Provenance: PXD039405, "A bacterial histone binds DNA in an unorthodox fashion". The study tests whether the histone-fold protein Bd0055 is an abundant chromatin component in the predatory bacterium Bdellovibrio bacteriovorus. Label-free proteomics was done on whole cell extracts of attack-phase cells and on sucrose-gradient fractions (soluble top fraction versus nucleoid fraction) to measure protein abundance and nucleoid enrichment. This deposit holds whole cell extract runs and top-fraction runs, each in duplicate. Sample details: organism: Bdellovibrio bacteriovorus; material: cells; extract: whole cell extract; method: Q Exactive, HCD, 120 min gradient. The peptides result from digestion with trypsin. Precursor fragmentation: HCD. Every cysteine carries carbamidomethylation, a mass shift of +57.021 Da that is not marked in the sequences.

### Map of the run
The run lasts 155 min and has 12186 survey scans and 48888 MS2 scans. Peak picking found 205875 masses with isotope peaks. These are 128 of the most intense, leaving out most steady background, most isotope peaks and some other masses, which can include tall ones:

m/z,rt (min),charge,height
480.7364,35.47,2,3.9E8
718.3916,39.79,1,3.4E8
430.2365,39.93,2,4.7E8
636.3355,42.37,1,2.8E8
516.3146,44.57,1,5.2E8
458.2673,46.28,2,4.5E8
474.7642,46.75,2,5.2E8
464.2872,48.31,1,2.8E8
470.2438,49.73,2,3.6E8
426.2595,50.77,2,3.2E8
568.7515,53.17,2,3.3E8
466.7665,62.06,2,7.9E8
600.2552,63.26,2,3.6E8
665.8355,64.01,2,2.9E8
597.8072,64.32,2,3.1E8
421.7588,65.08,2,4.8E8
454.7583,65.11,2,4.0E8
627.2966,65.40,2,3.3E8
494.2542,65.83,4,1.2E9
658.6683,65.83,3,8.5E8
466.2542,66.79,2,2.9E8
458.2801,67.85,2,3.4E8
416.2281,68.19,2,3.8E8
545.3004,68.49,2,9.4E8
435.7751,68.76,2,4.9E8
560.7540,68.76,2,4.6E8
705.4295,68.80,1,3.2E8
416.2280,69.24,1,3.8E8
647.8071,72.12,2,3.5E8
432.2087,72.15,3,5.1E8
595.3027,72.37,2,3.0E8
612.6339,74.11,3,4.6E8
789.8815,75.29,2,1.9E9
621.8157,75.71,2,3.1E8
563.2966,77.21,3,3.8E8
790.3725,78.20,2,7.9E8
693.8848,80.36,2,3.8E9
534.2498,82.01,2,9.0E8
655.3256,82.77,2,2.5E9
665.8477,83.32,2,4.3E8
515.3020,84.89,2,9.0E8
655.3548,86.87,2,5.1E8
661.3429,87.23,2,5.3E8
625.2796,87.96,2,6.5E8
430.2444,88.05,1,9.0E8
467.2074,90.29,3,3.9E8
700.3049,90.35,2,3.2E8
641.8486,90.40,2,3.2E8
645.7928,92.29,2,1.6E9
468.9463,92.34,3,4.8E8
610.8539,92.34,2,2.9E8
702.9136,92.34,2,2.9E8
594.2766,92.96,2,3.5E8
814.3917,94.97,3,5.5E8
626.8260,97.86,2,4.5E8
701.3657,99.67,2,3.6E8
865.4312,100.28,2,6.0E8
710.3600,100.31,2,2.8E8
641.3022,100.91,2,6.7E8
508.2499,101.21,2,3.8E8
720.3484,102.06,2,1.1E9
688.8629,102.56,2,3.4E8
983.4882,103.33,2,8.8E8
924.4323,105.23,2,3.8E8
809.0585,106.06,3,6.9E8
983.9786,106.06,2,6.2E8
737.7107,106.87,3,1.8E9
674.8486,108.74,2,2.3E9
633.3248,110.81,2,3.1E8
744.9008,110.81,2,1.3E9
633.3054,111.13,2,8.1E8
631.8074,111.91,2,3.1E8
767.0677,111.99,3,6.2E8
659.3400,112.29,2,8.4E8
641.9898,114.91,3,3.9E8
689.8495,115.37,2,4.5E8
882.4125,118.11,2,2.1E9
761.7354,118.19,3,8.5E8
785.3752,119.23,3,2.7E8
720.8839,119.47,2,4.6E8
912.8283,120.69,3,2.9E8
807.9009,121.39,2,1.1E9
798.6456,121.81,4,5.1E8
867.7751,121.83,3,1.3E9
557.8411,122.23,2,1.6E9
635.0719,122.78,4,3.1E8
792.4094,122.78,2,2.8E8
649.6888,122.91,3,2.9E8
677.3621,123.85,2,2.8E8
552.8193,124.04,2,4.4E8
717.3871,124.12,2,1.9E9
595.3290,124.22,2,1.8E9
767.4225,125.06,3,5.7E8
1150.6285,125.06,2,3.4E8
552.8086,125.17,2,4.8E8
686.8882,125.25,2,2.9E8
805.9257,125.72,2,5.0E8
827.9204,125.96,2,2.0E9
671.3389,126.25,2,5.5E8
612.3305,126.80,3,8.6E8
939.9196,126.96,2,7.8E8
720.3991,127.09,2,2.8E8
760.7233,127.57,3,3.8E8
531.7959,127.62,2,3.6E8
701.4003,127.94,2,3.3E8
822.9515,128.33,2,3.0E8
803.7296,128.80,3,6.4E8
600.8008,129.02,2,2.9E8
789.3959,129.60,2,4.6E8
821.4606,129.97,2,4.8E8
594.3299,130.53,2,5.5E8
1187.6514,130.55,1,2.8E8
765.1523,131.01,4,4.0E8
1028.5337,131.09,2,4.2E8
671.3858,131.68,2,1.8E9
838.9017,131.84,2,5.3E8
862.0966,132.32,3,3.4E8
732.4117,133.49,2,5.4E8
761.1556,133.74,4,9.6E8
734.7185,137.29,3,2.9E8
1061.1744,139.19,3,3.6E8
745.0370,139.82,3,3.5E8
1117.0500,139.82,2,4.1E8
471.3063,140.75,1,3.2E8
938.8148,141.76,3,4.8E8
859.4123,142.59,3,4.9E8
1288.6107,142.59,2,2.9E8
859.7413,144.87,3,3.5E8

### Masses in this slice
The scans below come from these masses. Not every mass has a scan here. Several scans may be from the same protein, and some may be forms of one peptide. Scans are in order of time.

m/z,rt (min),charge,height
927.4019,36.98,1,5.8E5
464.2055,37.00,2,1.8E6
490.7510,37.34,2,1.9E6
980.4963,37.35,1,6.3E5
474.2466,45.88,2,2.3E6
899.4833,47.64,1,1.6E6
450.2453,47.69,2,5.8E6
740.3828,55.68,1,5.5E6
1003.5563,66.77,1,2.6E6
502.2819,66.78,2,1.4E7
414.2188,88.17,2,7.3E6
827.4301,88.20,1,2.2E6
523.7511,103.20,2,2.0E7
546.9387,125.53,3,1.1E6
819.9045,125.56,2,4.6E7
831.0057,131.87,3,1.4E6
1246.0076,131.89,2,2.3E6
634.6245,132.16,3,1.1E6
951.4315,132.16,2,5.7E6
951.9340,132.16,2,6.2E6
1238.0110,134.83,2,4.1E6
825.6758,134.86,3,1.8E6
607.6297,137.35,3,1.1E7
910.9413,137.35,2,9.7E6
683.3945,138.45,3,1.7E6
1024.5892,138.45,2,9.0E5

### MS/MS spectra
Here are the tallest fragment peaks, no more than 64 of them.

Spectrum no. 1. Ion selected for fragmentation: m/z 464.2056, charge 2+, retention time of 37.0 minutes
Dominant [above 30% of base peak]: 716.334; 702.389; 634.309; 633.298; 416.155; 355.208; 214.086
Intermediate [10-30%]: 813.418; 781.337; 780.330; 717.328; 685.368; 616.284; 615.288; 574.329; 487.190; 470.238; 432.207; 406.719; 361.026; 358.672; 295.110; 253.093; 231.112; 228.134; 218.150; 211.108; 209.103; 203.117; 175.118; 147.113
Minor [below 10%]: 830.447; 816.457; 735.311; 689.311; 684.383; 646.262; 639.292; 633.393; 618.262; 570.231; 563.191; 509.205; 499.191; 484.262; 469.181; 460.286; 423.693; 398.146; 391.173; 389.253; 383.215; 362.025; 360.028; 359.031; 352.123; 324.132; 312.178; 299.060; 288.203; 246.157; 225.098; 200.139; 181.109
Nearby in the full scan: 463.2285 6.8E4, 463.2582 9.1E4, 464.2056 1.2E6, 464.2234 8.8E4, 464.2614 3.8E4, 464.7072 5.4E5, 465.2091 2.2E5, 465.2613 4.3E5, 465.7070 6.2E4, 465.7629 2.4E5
Best match: FM[Oxidation]YDHAK
Chance of being right: 0.99
Other candidates: -
Fragment ions: 633.298 y5, 716.334 y6-CH4SO, 355.208 y3, 416.155 int YDH, 147.113 y1, 231.112 b2-CH4SO, 781.337 y6 13C, 780.330 y6, 432.207 prec-CH4SO²⁺, 218.150 y2, 487.190 int YDHA, 295.110 b2, 470.238 y4, 615.288 y5-H2O, 509.205 b4-CH4SO, 563.191 int M[Oxidation]YDH, 646.262 b5-CH4SO, 324.132 int DHA, 200.139 y2-H2O

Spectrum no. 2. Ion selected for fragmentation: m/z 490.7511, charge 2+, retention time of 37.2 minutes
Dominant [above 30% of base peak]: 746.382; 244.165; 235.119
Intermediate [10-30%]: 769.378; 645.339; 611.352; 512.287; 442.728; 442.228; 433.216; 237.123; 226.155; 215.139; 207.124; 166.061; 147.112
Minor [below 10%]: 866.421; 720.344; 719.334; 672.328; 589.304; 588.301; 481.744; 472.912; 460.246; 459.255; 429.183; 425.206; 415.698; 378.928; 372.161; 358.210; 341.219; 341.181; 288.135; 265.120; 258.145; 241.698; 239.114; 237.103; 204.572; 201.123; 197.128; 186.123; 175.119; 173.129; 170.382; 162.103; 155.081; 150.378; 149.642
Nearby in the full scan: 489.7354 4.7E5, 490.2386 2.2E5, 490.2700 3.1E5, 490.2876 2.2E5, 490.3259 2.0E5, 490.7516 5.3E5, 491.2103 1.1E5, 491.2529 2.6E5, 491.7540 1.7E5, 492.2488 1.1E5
Best match: PHTWTNPK
Chance of being right: 0.99
Other candidates: -
Fragment ions: 244.165 y2, 235.119 b2, 746.382 y6, 433.216 y7-H2O²⁺, 226.155 y2-H2O, 442.728 y7²⁺ 13C, 147.112 y1, 442.228 y7²⁺, 645.339 y5, 207.124 a2, 459.255 y4, 341.181 y3-NH3, 358.210 y3, 481.744 prec-H2O²⁺, 288.135 int TW, 719.334 b6-H2O, 866.421 y7-NH3, 239.114 int HT

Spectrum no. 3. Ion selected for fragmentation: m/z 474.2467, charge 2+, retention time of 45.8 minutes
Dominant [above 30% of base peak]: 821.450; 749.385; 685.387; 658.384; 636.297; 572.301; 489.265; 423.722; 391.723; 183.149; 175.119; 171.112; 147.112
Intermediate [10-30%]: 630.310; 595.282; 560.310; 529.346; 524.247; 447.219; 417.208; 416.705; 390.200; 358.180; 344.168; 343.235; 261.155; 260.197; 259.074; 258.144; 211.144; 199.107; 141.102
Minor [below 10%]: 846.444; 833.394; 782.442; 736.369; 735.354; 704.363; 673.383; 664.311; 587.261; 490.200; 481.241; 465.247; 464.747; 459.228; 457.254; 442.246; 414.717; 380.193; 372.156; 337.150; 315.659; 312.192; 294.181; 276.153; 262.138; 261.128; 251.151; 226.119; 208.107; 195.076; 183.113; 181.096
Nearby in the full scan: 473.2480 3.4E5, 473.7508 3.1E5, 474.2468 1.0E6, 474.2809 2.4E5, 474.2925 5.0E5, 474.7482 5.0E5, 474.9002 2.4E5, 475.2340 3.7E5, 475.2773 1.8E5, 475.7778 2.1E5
Best match: TPIM[Oxidation]VNEK
Chance of being right: 0.99
Other candidates: -
Fragment ions: 423.722 y7²⁺, 636.297 y5, 572.301 y5-CH4SO, 749.385 y6, 391.723 y7-CH4SO²⁺, 685.387 y6-CH4SO, 171.112 a2, 147.112 y1, 489.265 y4, 199.107 b2, 390.200 y3, 358.180 int PIM[Oxidation], 258.144 y2-H2O, 465.247 prec-H2O²⁺, 459.228 b4, 846.444 y7, 782.442 y7-CH4SO, 181.096 b2-H2O, 276.153 y2, 442.246 prec-CH4SO²⁺, 312.192 b3, 294.181 b3-H2O, 414.717 y7-H2O²⁺

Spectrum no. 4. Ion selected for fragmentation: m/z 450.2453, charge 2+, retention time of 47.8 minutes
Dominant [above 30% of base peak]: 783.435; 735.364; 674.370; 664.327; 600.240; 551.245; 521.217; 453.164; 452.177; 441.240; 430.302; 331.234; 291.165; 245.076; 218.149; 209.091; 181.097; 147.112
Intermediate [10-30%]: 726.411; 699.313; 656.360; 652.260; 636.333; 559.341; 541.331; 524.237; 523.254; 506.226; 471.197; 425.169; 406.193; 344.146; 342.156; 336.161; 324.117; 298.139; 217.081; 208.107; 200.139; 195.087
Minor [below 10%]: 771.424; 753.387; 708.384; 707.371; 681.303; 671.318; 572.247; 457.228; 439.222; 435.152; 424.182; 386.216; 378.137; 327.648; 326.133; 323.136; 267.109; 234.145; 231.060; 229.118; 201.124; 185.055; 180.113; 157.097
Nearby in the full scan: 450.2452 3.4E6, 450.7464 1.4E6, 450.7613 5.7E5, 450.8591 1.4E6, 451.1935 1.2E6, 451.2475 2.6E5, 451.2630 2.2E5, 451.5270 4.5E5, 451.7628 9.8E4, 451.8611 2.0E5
Best match: QPDEVLAK
Chance of being right: 0.99
Other candidates: -
Fragment ions: 441.240 prec-H2O²⁺, 218.149 y2, 147.112 y1, 209.091 b2-NH3, 664.327 b6-H2O, 551.245 b5-H2O, 245.076 int DE, 331.234 y3, 674.370 y6, 453.164 b4-NH3, 452.177 b4-H2O, 430.302 y4, 735.364 b7-H2O, 324.117 b3-NH3, 208.107 b2-H2O, 344.146 int DEV, 559.341 y5, 200.139 y2-H2O, 656.360 y6-H2O, 541.331 y5-H2O, 217.081 int DE-CO, 457.228 int DEVL, 386.216 y7²⁺, 201.124 y2-NH3, 771.424 y7, 326.133 int DEV-H2O, 323.136 b3-H2O, 229.118 int EV
Further peaks fit a co-eluting peptide: FGHEEVMDDGSK [z=3] - 234.145 y2, 291.165 y3, 342.156 b3, 406.193 y4, 471.197 b4, 521.217 y5, 600.240 b5, 652.260 y6, 699.313 b6

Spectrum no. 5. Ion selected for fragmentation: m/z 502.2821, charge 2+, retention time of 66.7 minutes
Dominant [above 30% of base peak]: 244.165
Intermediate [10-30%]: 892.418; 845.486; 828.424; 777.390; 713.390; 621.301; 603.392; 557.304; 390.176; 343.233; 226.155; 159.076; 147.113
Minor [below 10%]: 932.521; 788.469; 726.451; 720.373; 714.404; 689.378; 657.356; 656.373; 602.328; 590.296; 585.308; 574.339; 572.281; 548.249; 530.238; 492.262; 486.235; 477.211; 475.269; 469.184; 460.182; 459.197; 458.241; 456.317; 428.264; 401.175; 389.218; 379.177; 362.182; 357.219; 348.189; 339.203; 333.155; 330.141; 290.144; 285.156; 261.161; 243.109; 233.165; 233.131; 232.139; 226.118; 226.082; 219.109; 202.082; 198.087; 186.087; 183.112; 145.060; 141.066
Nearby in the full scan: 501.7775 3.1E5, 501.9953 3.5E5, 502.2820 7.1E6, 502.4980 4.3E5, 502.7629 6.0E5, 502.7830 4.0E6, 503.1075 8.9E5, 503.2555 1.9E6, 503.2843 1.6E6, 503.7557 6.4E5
Best match: ASGGQFIVPK
Chance of being right: 0.99
Other candidates: -
Fragment ions: 244.165 y2, 343.233 y3, 845.486 y8, 147.113 y1, 159.076 b2, 226.155 y2-H2O, 390.176 int GGQF, 243.109 int GGQ, 141.066 b2-H2O, 333.155 int GQF, 145.060 int SG, 788.469 y7, 198.087 b3-H2O, 456.317 y4, 186.087 int GQ, 261.161 int FI, 330.141 int SGGQ, 932.521 y9, 389.218 int QFI, 530.238 b6-H2O, 202.082 int SGG, 548.249 b6, 401.175 b5, 233.165 int FI-CO

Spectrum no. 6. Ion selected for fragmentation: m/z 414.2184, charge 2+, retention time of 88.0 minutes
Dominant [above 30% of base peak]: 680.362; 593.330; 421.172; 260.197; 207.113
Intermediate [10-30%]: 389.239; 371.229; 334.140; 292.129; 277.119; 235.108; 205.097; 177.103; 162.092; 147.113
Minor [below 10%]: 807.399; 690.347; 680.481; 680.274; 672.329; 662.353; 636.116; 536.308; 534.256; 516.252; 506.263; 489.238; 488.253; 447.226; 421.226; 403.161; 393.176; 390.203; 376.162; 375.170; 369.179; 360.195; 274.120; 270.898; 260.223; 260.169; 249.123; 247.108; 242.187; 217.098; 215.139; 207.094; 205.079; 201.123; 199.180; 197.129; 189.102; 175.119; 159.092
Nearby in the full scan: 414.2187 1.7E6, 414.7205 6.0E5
Best match: FSGFELK
Chance of being right: 0.99
Other candidates: -
Fragment ions: 680.362 y6, 593.330 y5, 207.113 a2, 260.197 y2, 421.172 int SGFE, 334.140 int GFE, 205.097 int GF, 147.113 y1, 292.129 b3, 371.229 y3-H2O, 177.103 int GF-CO, 277.119 int FE, 235.108 b2, 389.239 y3, 536.308 y4, 242.187 y2-H2O, 274.120 b3-H2O, 662.353 y6-H2O, 390.203 int FEL, 447.226 int GFEL, 217.098 b2-H2O, 249.123 int FE-CO

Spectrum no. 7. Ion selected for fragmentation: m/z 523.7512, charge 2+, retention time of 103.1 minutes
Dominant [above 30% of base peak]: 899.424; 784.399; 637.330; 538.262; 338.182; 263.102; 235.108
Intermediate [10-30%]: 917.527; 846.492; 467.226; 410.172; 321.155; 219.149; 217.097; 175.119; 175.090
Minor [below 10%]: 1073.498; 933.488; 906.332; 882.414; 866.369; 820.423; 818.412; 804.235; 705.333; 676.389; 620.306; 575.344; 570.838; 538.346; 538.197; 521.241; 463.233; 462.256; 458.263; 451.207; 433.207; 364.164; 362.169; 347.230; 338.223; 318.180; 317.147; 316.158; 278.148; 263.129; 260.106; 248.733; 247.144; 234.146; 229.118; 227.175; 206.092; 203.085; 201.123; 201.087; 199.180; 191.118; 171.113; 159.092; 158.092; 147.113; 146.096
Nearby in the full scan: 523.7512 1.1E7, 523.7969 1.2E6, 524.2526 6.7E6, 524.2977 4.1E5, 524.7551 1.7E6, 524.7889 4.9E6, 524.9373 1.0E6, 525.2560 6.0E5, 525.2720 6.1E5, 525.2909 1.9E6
Best match: FDFVAEYR
Chance of being right: 0.99
Other candidates: -
Fragment ions: 538.262 y4, 784.399 y6, 637.330 y5, 263.102 b2, 338.182 y2, 235.108 a2, 899.424 y7, 219.149 int FV-CO, 175.119 y1, 321.155 y2-NH3, 410.172 b3, 467.226 y3, 158.092 y1-NH3, 247.144 int FV, 318.180 int FVA, 171.113 int VA, 433.207 int DFVA, 201.087 int AE, 362.169 int DFV, 620.306 y5-NH3

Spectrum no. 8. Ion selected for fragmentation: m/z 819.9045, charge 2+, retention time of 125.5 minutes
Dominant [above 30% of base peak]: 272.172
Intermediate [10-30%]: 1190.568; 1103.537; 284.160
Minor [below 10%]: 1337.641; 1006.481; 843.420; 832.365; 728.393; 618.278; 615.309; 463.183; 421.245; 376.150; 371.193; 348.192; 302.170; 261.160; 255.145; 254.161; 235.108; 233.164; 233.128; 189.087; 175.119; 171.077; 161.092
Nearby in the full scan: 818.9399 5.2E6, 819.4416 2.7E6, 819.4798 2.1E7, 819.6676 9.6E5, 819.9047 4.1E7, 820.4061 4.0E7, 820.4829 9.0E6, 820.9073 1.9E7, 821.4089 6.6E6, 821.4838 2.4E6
Best match: TSLFSPYDIEVDPR
Chance of being right: 0.99
Other candidates: -
Fragment ions: 272.172 y2, 1103.537 y9, 284.160 b3-H2O, 1190.568 y10, 1337.641 y11, 302.170 b3, 728.393 y6, 175.119 y1, 189.087 b2, 376.150 int PYD, 171.077 b2-H2O, 615.309 y5, 233.164 int LF-CO, 843.420 y7, 235.108 int FS, 1006.481 y8, 255.145 y2-NH3, 348.192 int SLF, 463.183 int SPYD, 254.161 y2-H2O, 161.092 a2, 261.160 int LF, 618.278 int PYDIE

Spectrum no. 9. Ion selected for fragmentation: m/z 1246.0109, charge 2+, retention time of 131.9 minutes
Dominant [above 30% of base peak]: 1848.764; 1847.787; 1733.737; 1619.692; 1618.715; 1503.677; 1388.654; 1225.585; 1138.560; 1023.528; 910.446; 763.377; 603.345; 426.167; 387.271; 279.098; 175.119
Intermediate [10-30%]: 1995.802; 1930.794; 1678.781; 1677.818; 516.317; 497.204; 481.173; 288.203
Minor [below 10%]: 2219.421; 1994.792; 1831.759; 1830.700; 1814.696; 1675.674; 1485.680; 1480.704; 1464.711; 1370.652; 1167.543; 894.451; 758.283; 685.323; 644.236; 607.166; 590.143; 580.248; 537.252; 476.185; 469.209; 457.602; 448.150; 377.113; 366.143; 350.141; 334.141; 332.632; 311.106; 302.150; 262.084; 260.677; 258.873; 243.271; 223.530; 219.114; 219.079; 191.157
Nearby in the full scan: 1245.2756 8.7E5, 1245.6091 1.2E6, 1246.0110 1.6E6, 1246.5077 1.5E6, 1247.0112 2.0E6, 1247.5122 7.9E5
Best match: YDFAM[Oxidation]NDDDYSDLFCSEVIR
Chance of being right: 0.99
Other candidates: -
Fragment ions: 1225.585 y10, 763.377 y6, 910.446 y7, 1023.528 y8, 1388.654 y11, 1847.787 y15, 387.271 y3, 603.345 y5, 1138.560 y9, 1503.677 y12, 1618.715 y13, 279.098 b2, 175.119 y1, 1733.737 y14, 426.167 b3, 288.203 y2, 516.317 y4, 497.204 b4, 481.173 int DFAM[Oxidation], 1995.802 y16 13C, 1994.792 y16, 644.236 b5, 377.113 int M[Oxidation]ND, 334.141 int DFA, 469.209 a4, 262.084 int M[Oxidation]N, 1370.652 y11-H2O, 1485.680 y12-H2O, 758.283 b6, 219.079 int AM[Oxidation], 448.150 int AM[Oxidation]ND, 219.114 int FA

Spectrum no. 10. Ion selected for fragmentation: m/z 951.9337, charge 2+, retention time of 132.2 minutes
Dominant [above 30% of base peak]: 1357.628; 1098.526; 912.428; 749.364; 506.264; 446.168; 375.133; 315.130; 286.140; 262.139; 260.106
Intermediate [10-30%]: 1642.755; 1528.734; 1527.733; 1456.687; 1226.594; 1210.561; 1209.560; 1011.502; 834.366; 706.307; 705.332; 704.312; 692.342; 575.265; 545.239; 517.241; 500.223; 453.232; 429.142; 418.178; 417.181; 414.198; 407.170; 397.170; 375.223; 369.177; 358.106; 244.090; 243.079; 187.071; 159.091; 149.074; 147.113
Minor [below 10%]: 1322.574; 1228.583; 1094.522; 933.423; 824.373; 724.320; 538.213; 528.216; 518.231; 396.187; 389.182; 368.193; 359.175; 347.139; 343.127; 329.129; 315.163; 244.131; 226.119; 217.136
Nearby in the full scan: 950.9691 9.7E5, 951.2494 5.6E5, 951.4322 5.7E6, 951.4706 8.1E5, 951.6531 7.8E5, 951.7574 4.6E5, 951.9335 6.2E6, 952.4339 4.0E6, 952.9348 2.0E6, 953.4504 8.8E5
Best match: MQDAVMQSVYGWMIDK at M+1
Chance of being right: 0.99
Other candidates: -
Fragment ions: 375.133 b3, 1357.628 y11, 260.106 b2, 912.428 y7, 446.168 b4, 749.364 y6, 1098.526 y9, 506.264 y4, 286.140 int DAV, 262.139 y2, 315.130 int QDA, 1226.594 y10, 375.223 y3, 159.091 imm W, 244.090 int QD, 692.342 y5, 1456.687 y12, 1642.755 y14, 1011.502 y8, 1210.561 y10-NH3 13C, 517.241 a5, 414.198 int QDAV, 545.239 b5, 1209.560 y10-NH3, 243.079 b2-NH3, 358.106 b3-NH3, 429.142 b4-NH3, 407.170 int YGW, 147.113 y1, 417.181 int DAVM, 1528.734 y13 13C, 418.178 a4, 1527.733 y13, 187.071 int DA, 538.213 int YGWM, 528.216 b5-NH3, 244.131 y2-H2O, 359.175 int VMQ, 347.139 a3, 315.163 int QSV

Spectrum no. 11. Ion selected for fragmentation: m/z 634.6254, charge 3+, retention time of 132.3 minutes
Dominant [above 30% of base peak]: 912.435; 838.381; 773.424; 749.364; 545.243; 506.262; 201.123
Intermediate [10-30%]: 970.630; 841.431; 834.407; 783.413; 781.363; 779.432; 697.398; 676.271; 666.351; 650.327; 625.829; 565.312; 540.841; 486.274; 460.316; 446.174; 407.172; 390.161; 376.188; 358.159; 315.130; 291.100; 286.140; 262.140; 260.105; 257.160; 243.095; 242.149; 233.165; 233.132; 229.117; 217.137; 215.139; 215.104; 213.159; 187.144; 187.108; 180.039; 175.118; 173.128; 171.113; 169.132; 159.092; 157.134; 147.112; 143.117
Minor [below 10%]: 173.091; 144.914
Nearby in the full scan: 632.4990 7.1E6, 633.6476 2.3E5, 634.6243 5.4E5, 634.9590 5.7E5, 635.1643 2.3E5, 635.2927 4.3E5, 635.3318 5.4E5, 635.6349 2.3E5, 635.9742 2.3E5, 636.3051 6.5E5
Best match: MQDAVMQSVYGWMIDK
Chance of being right: 0.99
Other candidates: -
Fragment ions: 912.435 y7, 749.364 y6, 506.262 y4, 545.243 b5, 147.112 y1, 262.140 y2, 159.092 imm W, 260.105 b2, 446.174 b4, 407.172 int YGW, 286.140 int DAV, 676.271 b6, 315.130 int QDA

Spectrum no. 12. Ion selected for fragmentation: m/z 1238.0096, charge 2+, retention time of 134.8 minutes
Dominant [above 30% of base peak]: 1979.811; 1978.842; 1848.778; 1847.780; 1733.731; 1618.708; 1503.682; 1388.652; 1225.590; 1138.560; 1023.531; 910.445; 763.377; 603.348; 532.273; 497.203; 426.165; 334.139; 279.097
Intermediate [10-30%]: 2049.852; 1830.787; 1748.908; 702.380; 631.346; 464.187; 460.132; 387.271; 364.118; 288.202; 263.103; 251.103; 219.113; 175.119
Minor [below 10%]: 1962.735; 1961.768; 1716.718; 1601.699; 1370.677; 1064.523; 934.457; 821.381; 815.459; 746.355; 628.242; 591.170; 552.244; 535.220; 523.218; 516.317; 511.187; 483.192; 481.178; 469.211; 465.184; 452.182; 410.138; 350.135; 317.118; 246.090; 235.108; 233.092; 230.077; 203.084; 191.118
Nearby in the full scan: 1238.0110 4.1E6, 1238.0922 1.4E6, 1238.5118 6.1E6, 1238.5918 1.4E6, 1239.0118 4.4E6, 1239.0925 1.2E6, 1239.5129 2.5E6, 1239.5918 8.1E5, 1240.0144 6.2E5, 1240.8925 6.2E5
Against scan 9, this peptide measures about 16.00 Da lighter. Shared peaks include scan 9's y8, y9, y10, y11, y12, y13, y14 and y15. Moved by the same mass: that scan's b5 to 628.242.
Best match: YDFAMNDDDYSDLFCSEVIR
Chance of being right: 0.99
Other candidates: -
Fragment ions: 1225.590 y10, 1848.778 y15 13C, 910.445 y7, 763.377 y6, 426.165 b3, 1023.531 y8, 1847.780 y15, 1388.652 y11, 279.097 b2, 1733.731 y14, 1618.708 y13, 1138.560 y9, 1503.682 y12, 603.348 y5, 497.203 b4, 334.139 int DFA, 175.119 y1, 387.271 y3, 288.202 y2, 2049.852 y17, 263.103 int DF, 219.113 int FA, 251.103 a2, 460.132 int NDDD, 516.317 y4, 235.108 int DF-CO, 628.242 b5, 465.184 int DFAM, 246.090 int MN, 1716.718 y14-NH3, 469.211 a4, 191.118 int FA-CO, 203.084 int AM, 230.077 int ND, 746.355 y6-NH3

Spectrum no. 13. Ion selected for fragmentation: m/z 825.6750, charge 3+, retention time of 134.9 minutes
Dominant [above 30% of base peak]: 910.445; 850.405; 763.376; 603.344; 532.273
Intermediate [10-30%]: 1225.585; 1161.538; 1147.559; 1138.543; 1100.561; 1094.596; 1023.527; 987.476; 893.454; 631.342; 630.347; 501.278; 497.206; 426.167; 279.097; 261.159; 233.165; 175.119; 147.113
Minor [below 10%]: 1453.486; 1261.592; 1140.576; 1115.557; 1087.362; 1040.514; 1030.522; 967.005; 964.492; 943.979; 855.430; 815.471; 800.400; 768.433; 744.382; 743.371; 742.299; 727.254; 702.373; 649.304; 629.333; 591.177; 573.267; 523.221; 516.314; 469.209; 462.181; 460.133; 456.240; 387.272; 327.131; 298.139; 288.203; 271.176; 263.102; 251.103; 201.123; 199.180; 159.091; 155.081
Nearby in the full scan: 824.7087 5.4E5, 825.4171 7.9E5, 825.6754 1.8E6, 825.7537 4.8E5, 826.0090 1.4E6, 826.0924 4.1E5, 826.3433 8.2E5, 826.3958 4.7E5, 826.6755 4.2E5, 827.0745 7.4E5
Same neutral mass as scan 12, at another charge and at about the same time. The peaks in common include that scan's y3, y4, y5, y6, y7, y8, y9 and y10.
Best match: YDFAMNDDDYSDLFCSEVIR
Chance of being right: 0.99
Other candidates: -
Fragment ions: 763.376 y6, 910.445 y7, 603.344 y5, 175.119 y1, 233.165 int LF-CO, 1023.527 y8, 426.167 b3, 1138.543 y9, 1225.585 y10, 279.097 b2, 261.159 int LF, 497.206 b4, 387.272 y3, 263.102 int DF, 1087.362 b9, 288.203 y2, 271.176 y2-NH3, 516.314 y4, 251.103 a2, 460.133 int NDDD, 469.209 a4

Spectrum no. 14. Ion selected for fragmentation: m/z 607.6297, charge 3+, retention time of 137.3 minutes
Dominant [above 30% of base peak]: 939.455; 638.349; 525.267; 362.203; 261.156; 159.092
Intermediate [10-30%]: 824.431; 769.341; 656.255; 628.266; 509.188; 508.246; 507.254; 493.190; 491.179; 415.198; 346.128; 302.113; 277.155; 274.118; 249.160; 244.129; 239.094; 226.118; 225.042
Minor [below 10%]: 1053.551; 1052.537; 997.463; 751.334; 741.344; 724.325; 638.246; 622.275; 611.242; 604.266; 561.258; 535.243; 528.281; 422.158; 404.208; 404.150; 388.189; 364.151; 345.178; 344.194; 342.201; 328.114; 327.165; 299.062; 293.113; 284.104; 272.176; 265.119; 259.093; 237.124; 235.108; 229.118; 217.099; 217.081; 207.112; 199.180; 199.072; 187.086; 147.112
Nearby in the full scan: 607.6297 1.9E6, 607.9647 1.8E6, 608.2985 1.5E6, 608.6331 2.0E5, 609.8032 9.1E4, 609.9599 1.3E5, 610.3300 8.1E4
Best match: FSEEYLLDWLYTNK
Chance of being right: 0.99
Other candidates: -
Fragment ions: 525.267 y4, 159.092 imm W, 638.349 y5, 362.203 y3, 261.156 y2, 939.455 y7, 302.113 int DW, 824.431 y6, 415.198 int LDW, 493.190 b4, 274.118 int DW-CO, 509.188 int SEEY, 277.155 int YL, 507.254 y4-H2O, 656.255 b5, 769.341 b6, 249.160 int YL-CO, 244.129 y2-NH3, 628.266 a5, 508.246 y4-NH3, 207.112 a2, 147.112 y1, 259.093 int EE, 422.158 int EEY, 265.119 int YT, 293.113 int EY, 235.108 b2, 229.118 int LD, 638.246 b5-H2O, 751.334 b6-H2O, 741.344 a6, 345.178 y3-NH3, 217.081 int SE, 404.208 y6-NH3²⁺, 535.243 int EEYL, 344.194 y3-H2O, 342.201 int LLD, 199.072 int SE-H2O, 1052.537 y8, 217.099 b2-H2O, 364.151 b3, 528.281 int LLDW, 237.124 int YT-CO

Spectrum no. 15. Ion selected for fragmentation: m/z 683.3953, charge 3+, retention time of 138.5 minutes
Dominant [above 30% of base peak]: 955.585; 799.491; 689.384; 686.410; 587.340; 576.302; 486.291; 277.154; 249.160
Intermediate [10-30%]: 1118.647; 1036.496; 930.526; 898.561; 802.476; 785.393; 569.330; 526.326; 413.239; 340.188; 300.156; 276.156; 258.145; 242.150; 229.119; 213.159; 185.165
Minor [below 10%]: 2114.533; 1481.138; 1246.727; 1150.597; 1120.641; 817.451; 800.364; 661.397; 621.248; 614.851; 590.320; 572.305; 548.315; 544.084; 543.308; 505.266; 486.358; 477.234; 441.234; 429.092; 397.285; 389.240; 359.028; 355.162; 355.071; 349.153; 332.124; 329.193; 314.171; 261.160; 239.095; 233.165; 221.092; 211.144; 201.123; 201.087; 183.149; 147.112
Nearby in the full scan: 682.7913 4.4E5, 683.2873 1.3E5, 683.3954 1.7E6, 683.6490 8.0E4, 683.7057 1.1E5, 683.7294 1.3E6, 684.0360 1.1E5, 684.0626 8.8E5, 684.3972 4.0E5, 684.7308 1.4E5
Best match: YIVEALIQYGVIVTPLEK
Chance of being right: 0.99
Other candidates: -
Fragment ions: 486.291 y4, 587.340 y5, 799.491 y7, 686.410 y6, 249.160 a2, 689.384 b6, 576.302 b5, 955.585 y9, 277.154 b2, 413.239 int IVEA, 1118.647 y10, 802.476 b7, 300.156 int VEA, 185.165 int IV-CO, 276.156 y2, 930.526 b8, 340.188 int PLE, 242.150 int IQ, 569.330 y5-H2O, 898.561 y8, 229.119 int VE, 213.159 int IV, 258.145 y2-H2O, 221.092 int YG, 183.149 int PL-CO, 211.144 int PL, 1150.597 b10, 505.266 b4, 441.234 int TPLE, 314.171 int EAL, 614.851 y11-H2O²⁺, 201.123 int VT, 147.112 y1, 201.087 int EA, 349.153 int QYG, 389.240 y3

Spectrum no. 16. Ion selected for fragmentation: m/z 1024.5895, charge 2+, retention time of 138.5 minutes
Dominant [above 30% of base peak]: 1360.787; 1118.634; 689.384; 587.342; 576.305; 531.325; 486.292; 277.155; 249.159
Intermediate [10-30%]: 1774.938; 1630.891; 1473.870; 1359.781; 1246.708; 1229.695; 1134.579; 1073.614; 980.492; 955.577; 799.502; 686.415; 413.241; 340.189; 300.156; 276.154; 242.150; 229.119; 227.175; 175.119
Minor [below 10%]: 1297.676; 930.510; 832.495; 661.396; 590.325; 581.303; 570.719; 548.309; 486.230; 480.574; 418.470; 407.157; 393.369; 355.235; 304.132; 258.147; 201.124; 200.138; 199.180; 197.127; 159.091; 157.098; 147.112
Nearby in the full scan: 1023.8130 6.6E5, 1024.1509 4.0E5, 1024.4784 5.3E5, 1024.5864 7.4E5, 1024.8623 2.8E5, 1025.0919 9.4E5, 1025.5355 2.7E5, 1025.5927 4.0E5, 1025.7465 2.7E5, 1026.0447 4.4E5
Same neutral mass as scan 15, at another charge and at about the same time. The peaks in common include scan 15's y1, y2, y4, y5, y6, y7, y9 and y10.
Best match: YIVEALIQYGVIVTPLEK
Chance of being right: 0.99
Other candidates: -
Fragment ions: 486.292 y4, 587.342 y5, 249.159 a2, 277.155 b2, 576.305 b5, 689.384 b6, 1118.634 y10, 413.241 int IVEA, 955.577 y9, 300.156 int VEA, 1246.708 y11, 227.175 int LI, 1359.781 y12, 686.415 y6, 799.502 y7, 242.150 int IQ, 1229.695 y11-NH3, 276.154 y2, 340.189 int PLE, 229.119 int VE, 258.147 y2-H2O, 355.235 int LIQ, 661.396 a6, 201.124 int VT, 199.180 int LI-CO, 548.309 a5, 147.112 y1, 157.098 int GV

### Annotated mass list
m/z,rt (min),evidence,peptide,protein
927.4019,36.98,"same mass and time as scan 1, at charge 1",FM[Oxidation]YDHAK,Lipoprotein (Q6MIS8)
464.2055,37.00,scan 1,FM[Oxidation]YDHAK,Lipoprotein (Q6MIS8)
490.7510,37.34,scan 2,PHTWTNPK,Lipoprotein (Q6MIS8)
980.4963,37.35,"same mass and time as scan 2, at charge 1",PHTWTNPK,Lipoprotein (Q6MIS8)
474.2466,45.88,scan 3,TPIM[Oxidation]VNEK,Lipoprotein (Q6MIS8)
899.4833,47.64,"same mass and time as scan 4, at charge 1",QPDEVLAK,Lipoprotein (Q6MIS8)
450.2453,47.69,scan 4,QPDEVLAK,Lipoprotein (Q6MIS8)
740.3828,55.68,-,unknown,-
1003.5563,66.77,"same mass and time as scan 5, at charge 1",ASGGQFIVPK,Lipoprotein (Q6MIS8)
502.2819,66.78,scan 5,ASGGQFIVPK,Lipoprotein (Q6MIS8)
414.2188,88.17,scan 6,FSGFELK,Lipoprotein (Q6MIS8)
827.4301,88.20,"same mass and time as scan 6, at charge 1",FSGFELK,Lipoprotein (Q6MIS8)
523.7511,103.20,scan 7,FDFVAEYR,Lipoprotein (Q6MIS8)
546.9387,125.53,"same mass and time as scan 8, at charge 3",TSLFSPYDIEVDPR,Lipoprotein (Q6MIS8)
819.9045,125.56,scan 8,TSLFSPYDIEVDPR,Lipoprotein (Q6MIS8)
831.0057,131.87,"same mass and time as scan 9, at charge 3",YDFAM[Oxidation]NDDDYSDLFCSEVIR,Lipoprotein (Q6MIS8)
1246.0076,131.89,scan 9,YDFAM[Oxidation]NDDDYSDLFCSEVIR,Lipoprotein (Q6MIS8)
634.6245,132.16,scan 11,MQDAVMQSVYGWMIDK,Lipoprotein (Q6MIS8)
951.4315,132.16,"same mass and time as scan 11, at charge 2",MQDAVMQSVYGWMIDK,Lipoprotein (Q6MIS8)
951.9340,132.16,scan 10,MQDAVMQSVYGWMIDK at M+1,Lipoprotein (Q6MIS8)
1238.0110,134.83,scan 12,YDFAMNDDDYSDLFCSEVIR,Lipoprotein (Q6MIS8)
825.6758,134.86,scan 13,YDFAMNDDDYSDLFCSEVIR,Lipoprotein (Q6MIS8)
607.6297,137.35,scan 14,FSEEYLLDWLYTNK,Lipoprotein (Q6MIS8)
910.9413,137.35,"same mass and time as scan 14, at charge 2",FSEEYLLDWLYTNK,Lipoprotein (Q6MIS8)
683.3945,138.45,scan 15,YIVEALIQYGVIVTPLEK,Lipoprotein (Q6MIS8)
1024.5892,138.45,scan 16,YIVEALIQYGVIVTPLEK,Lipoprotein (Q6MIS8)

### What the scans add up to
- Scans 1, 2, 3, 4, 5, 6, 7, 8, 9, 10, 11, 12, 13, 14, 15 and 16: 12 peptides of Lipoprotein (Bd3070, Q6MIS8). These scans cover residues 139-152, 159-181, 223-240, 254-261, 266-272, 283-302, 308-317, 339-360 and 370-385 of its 509 residues.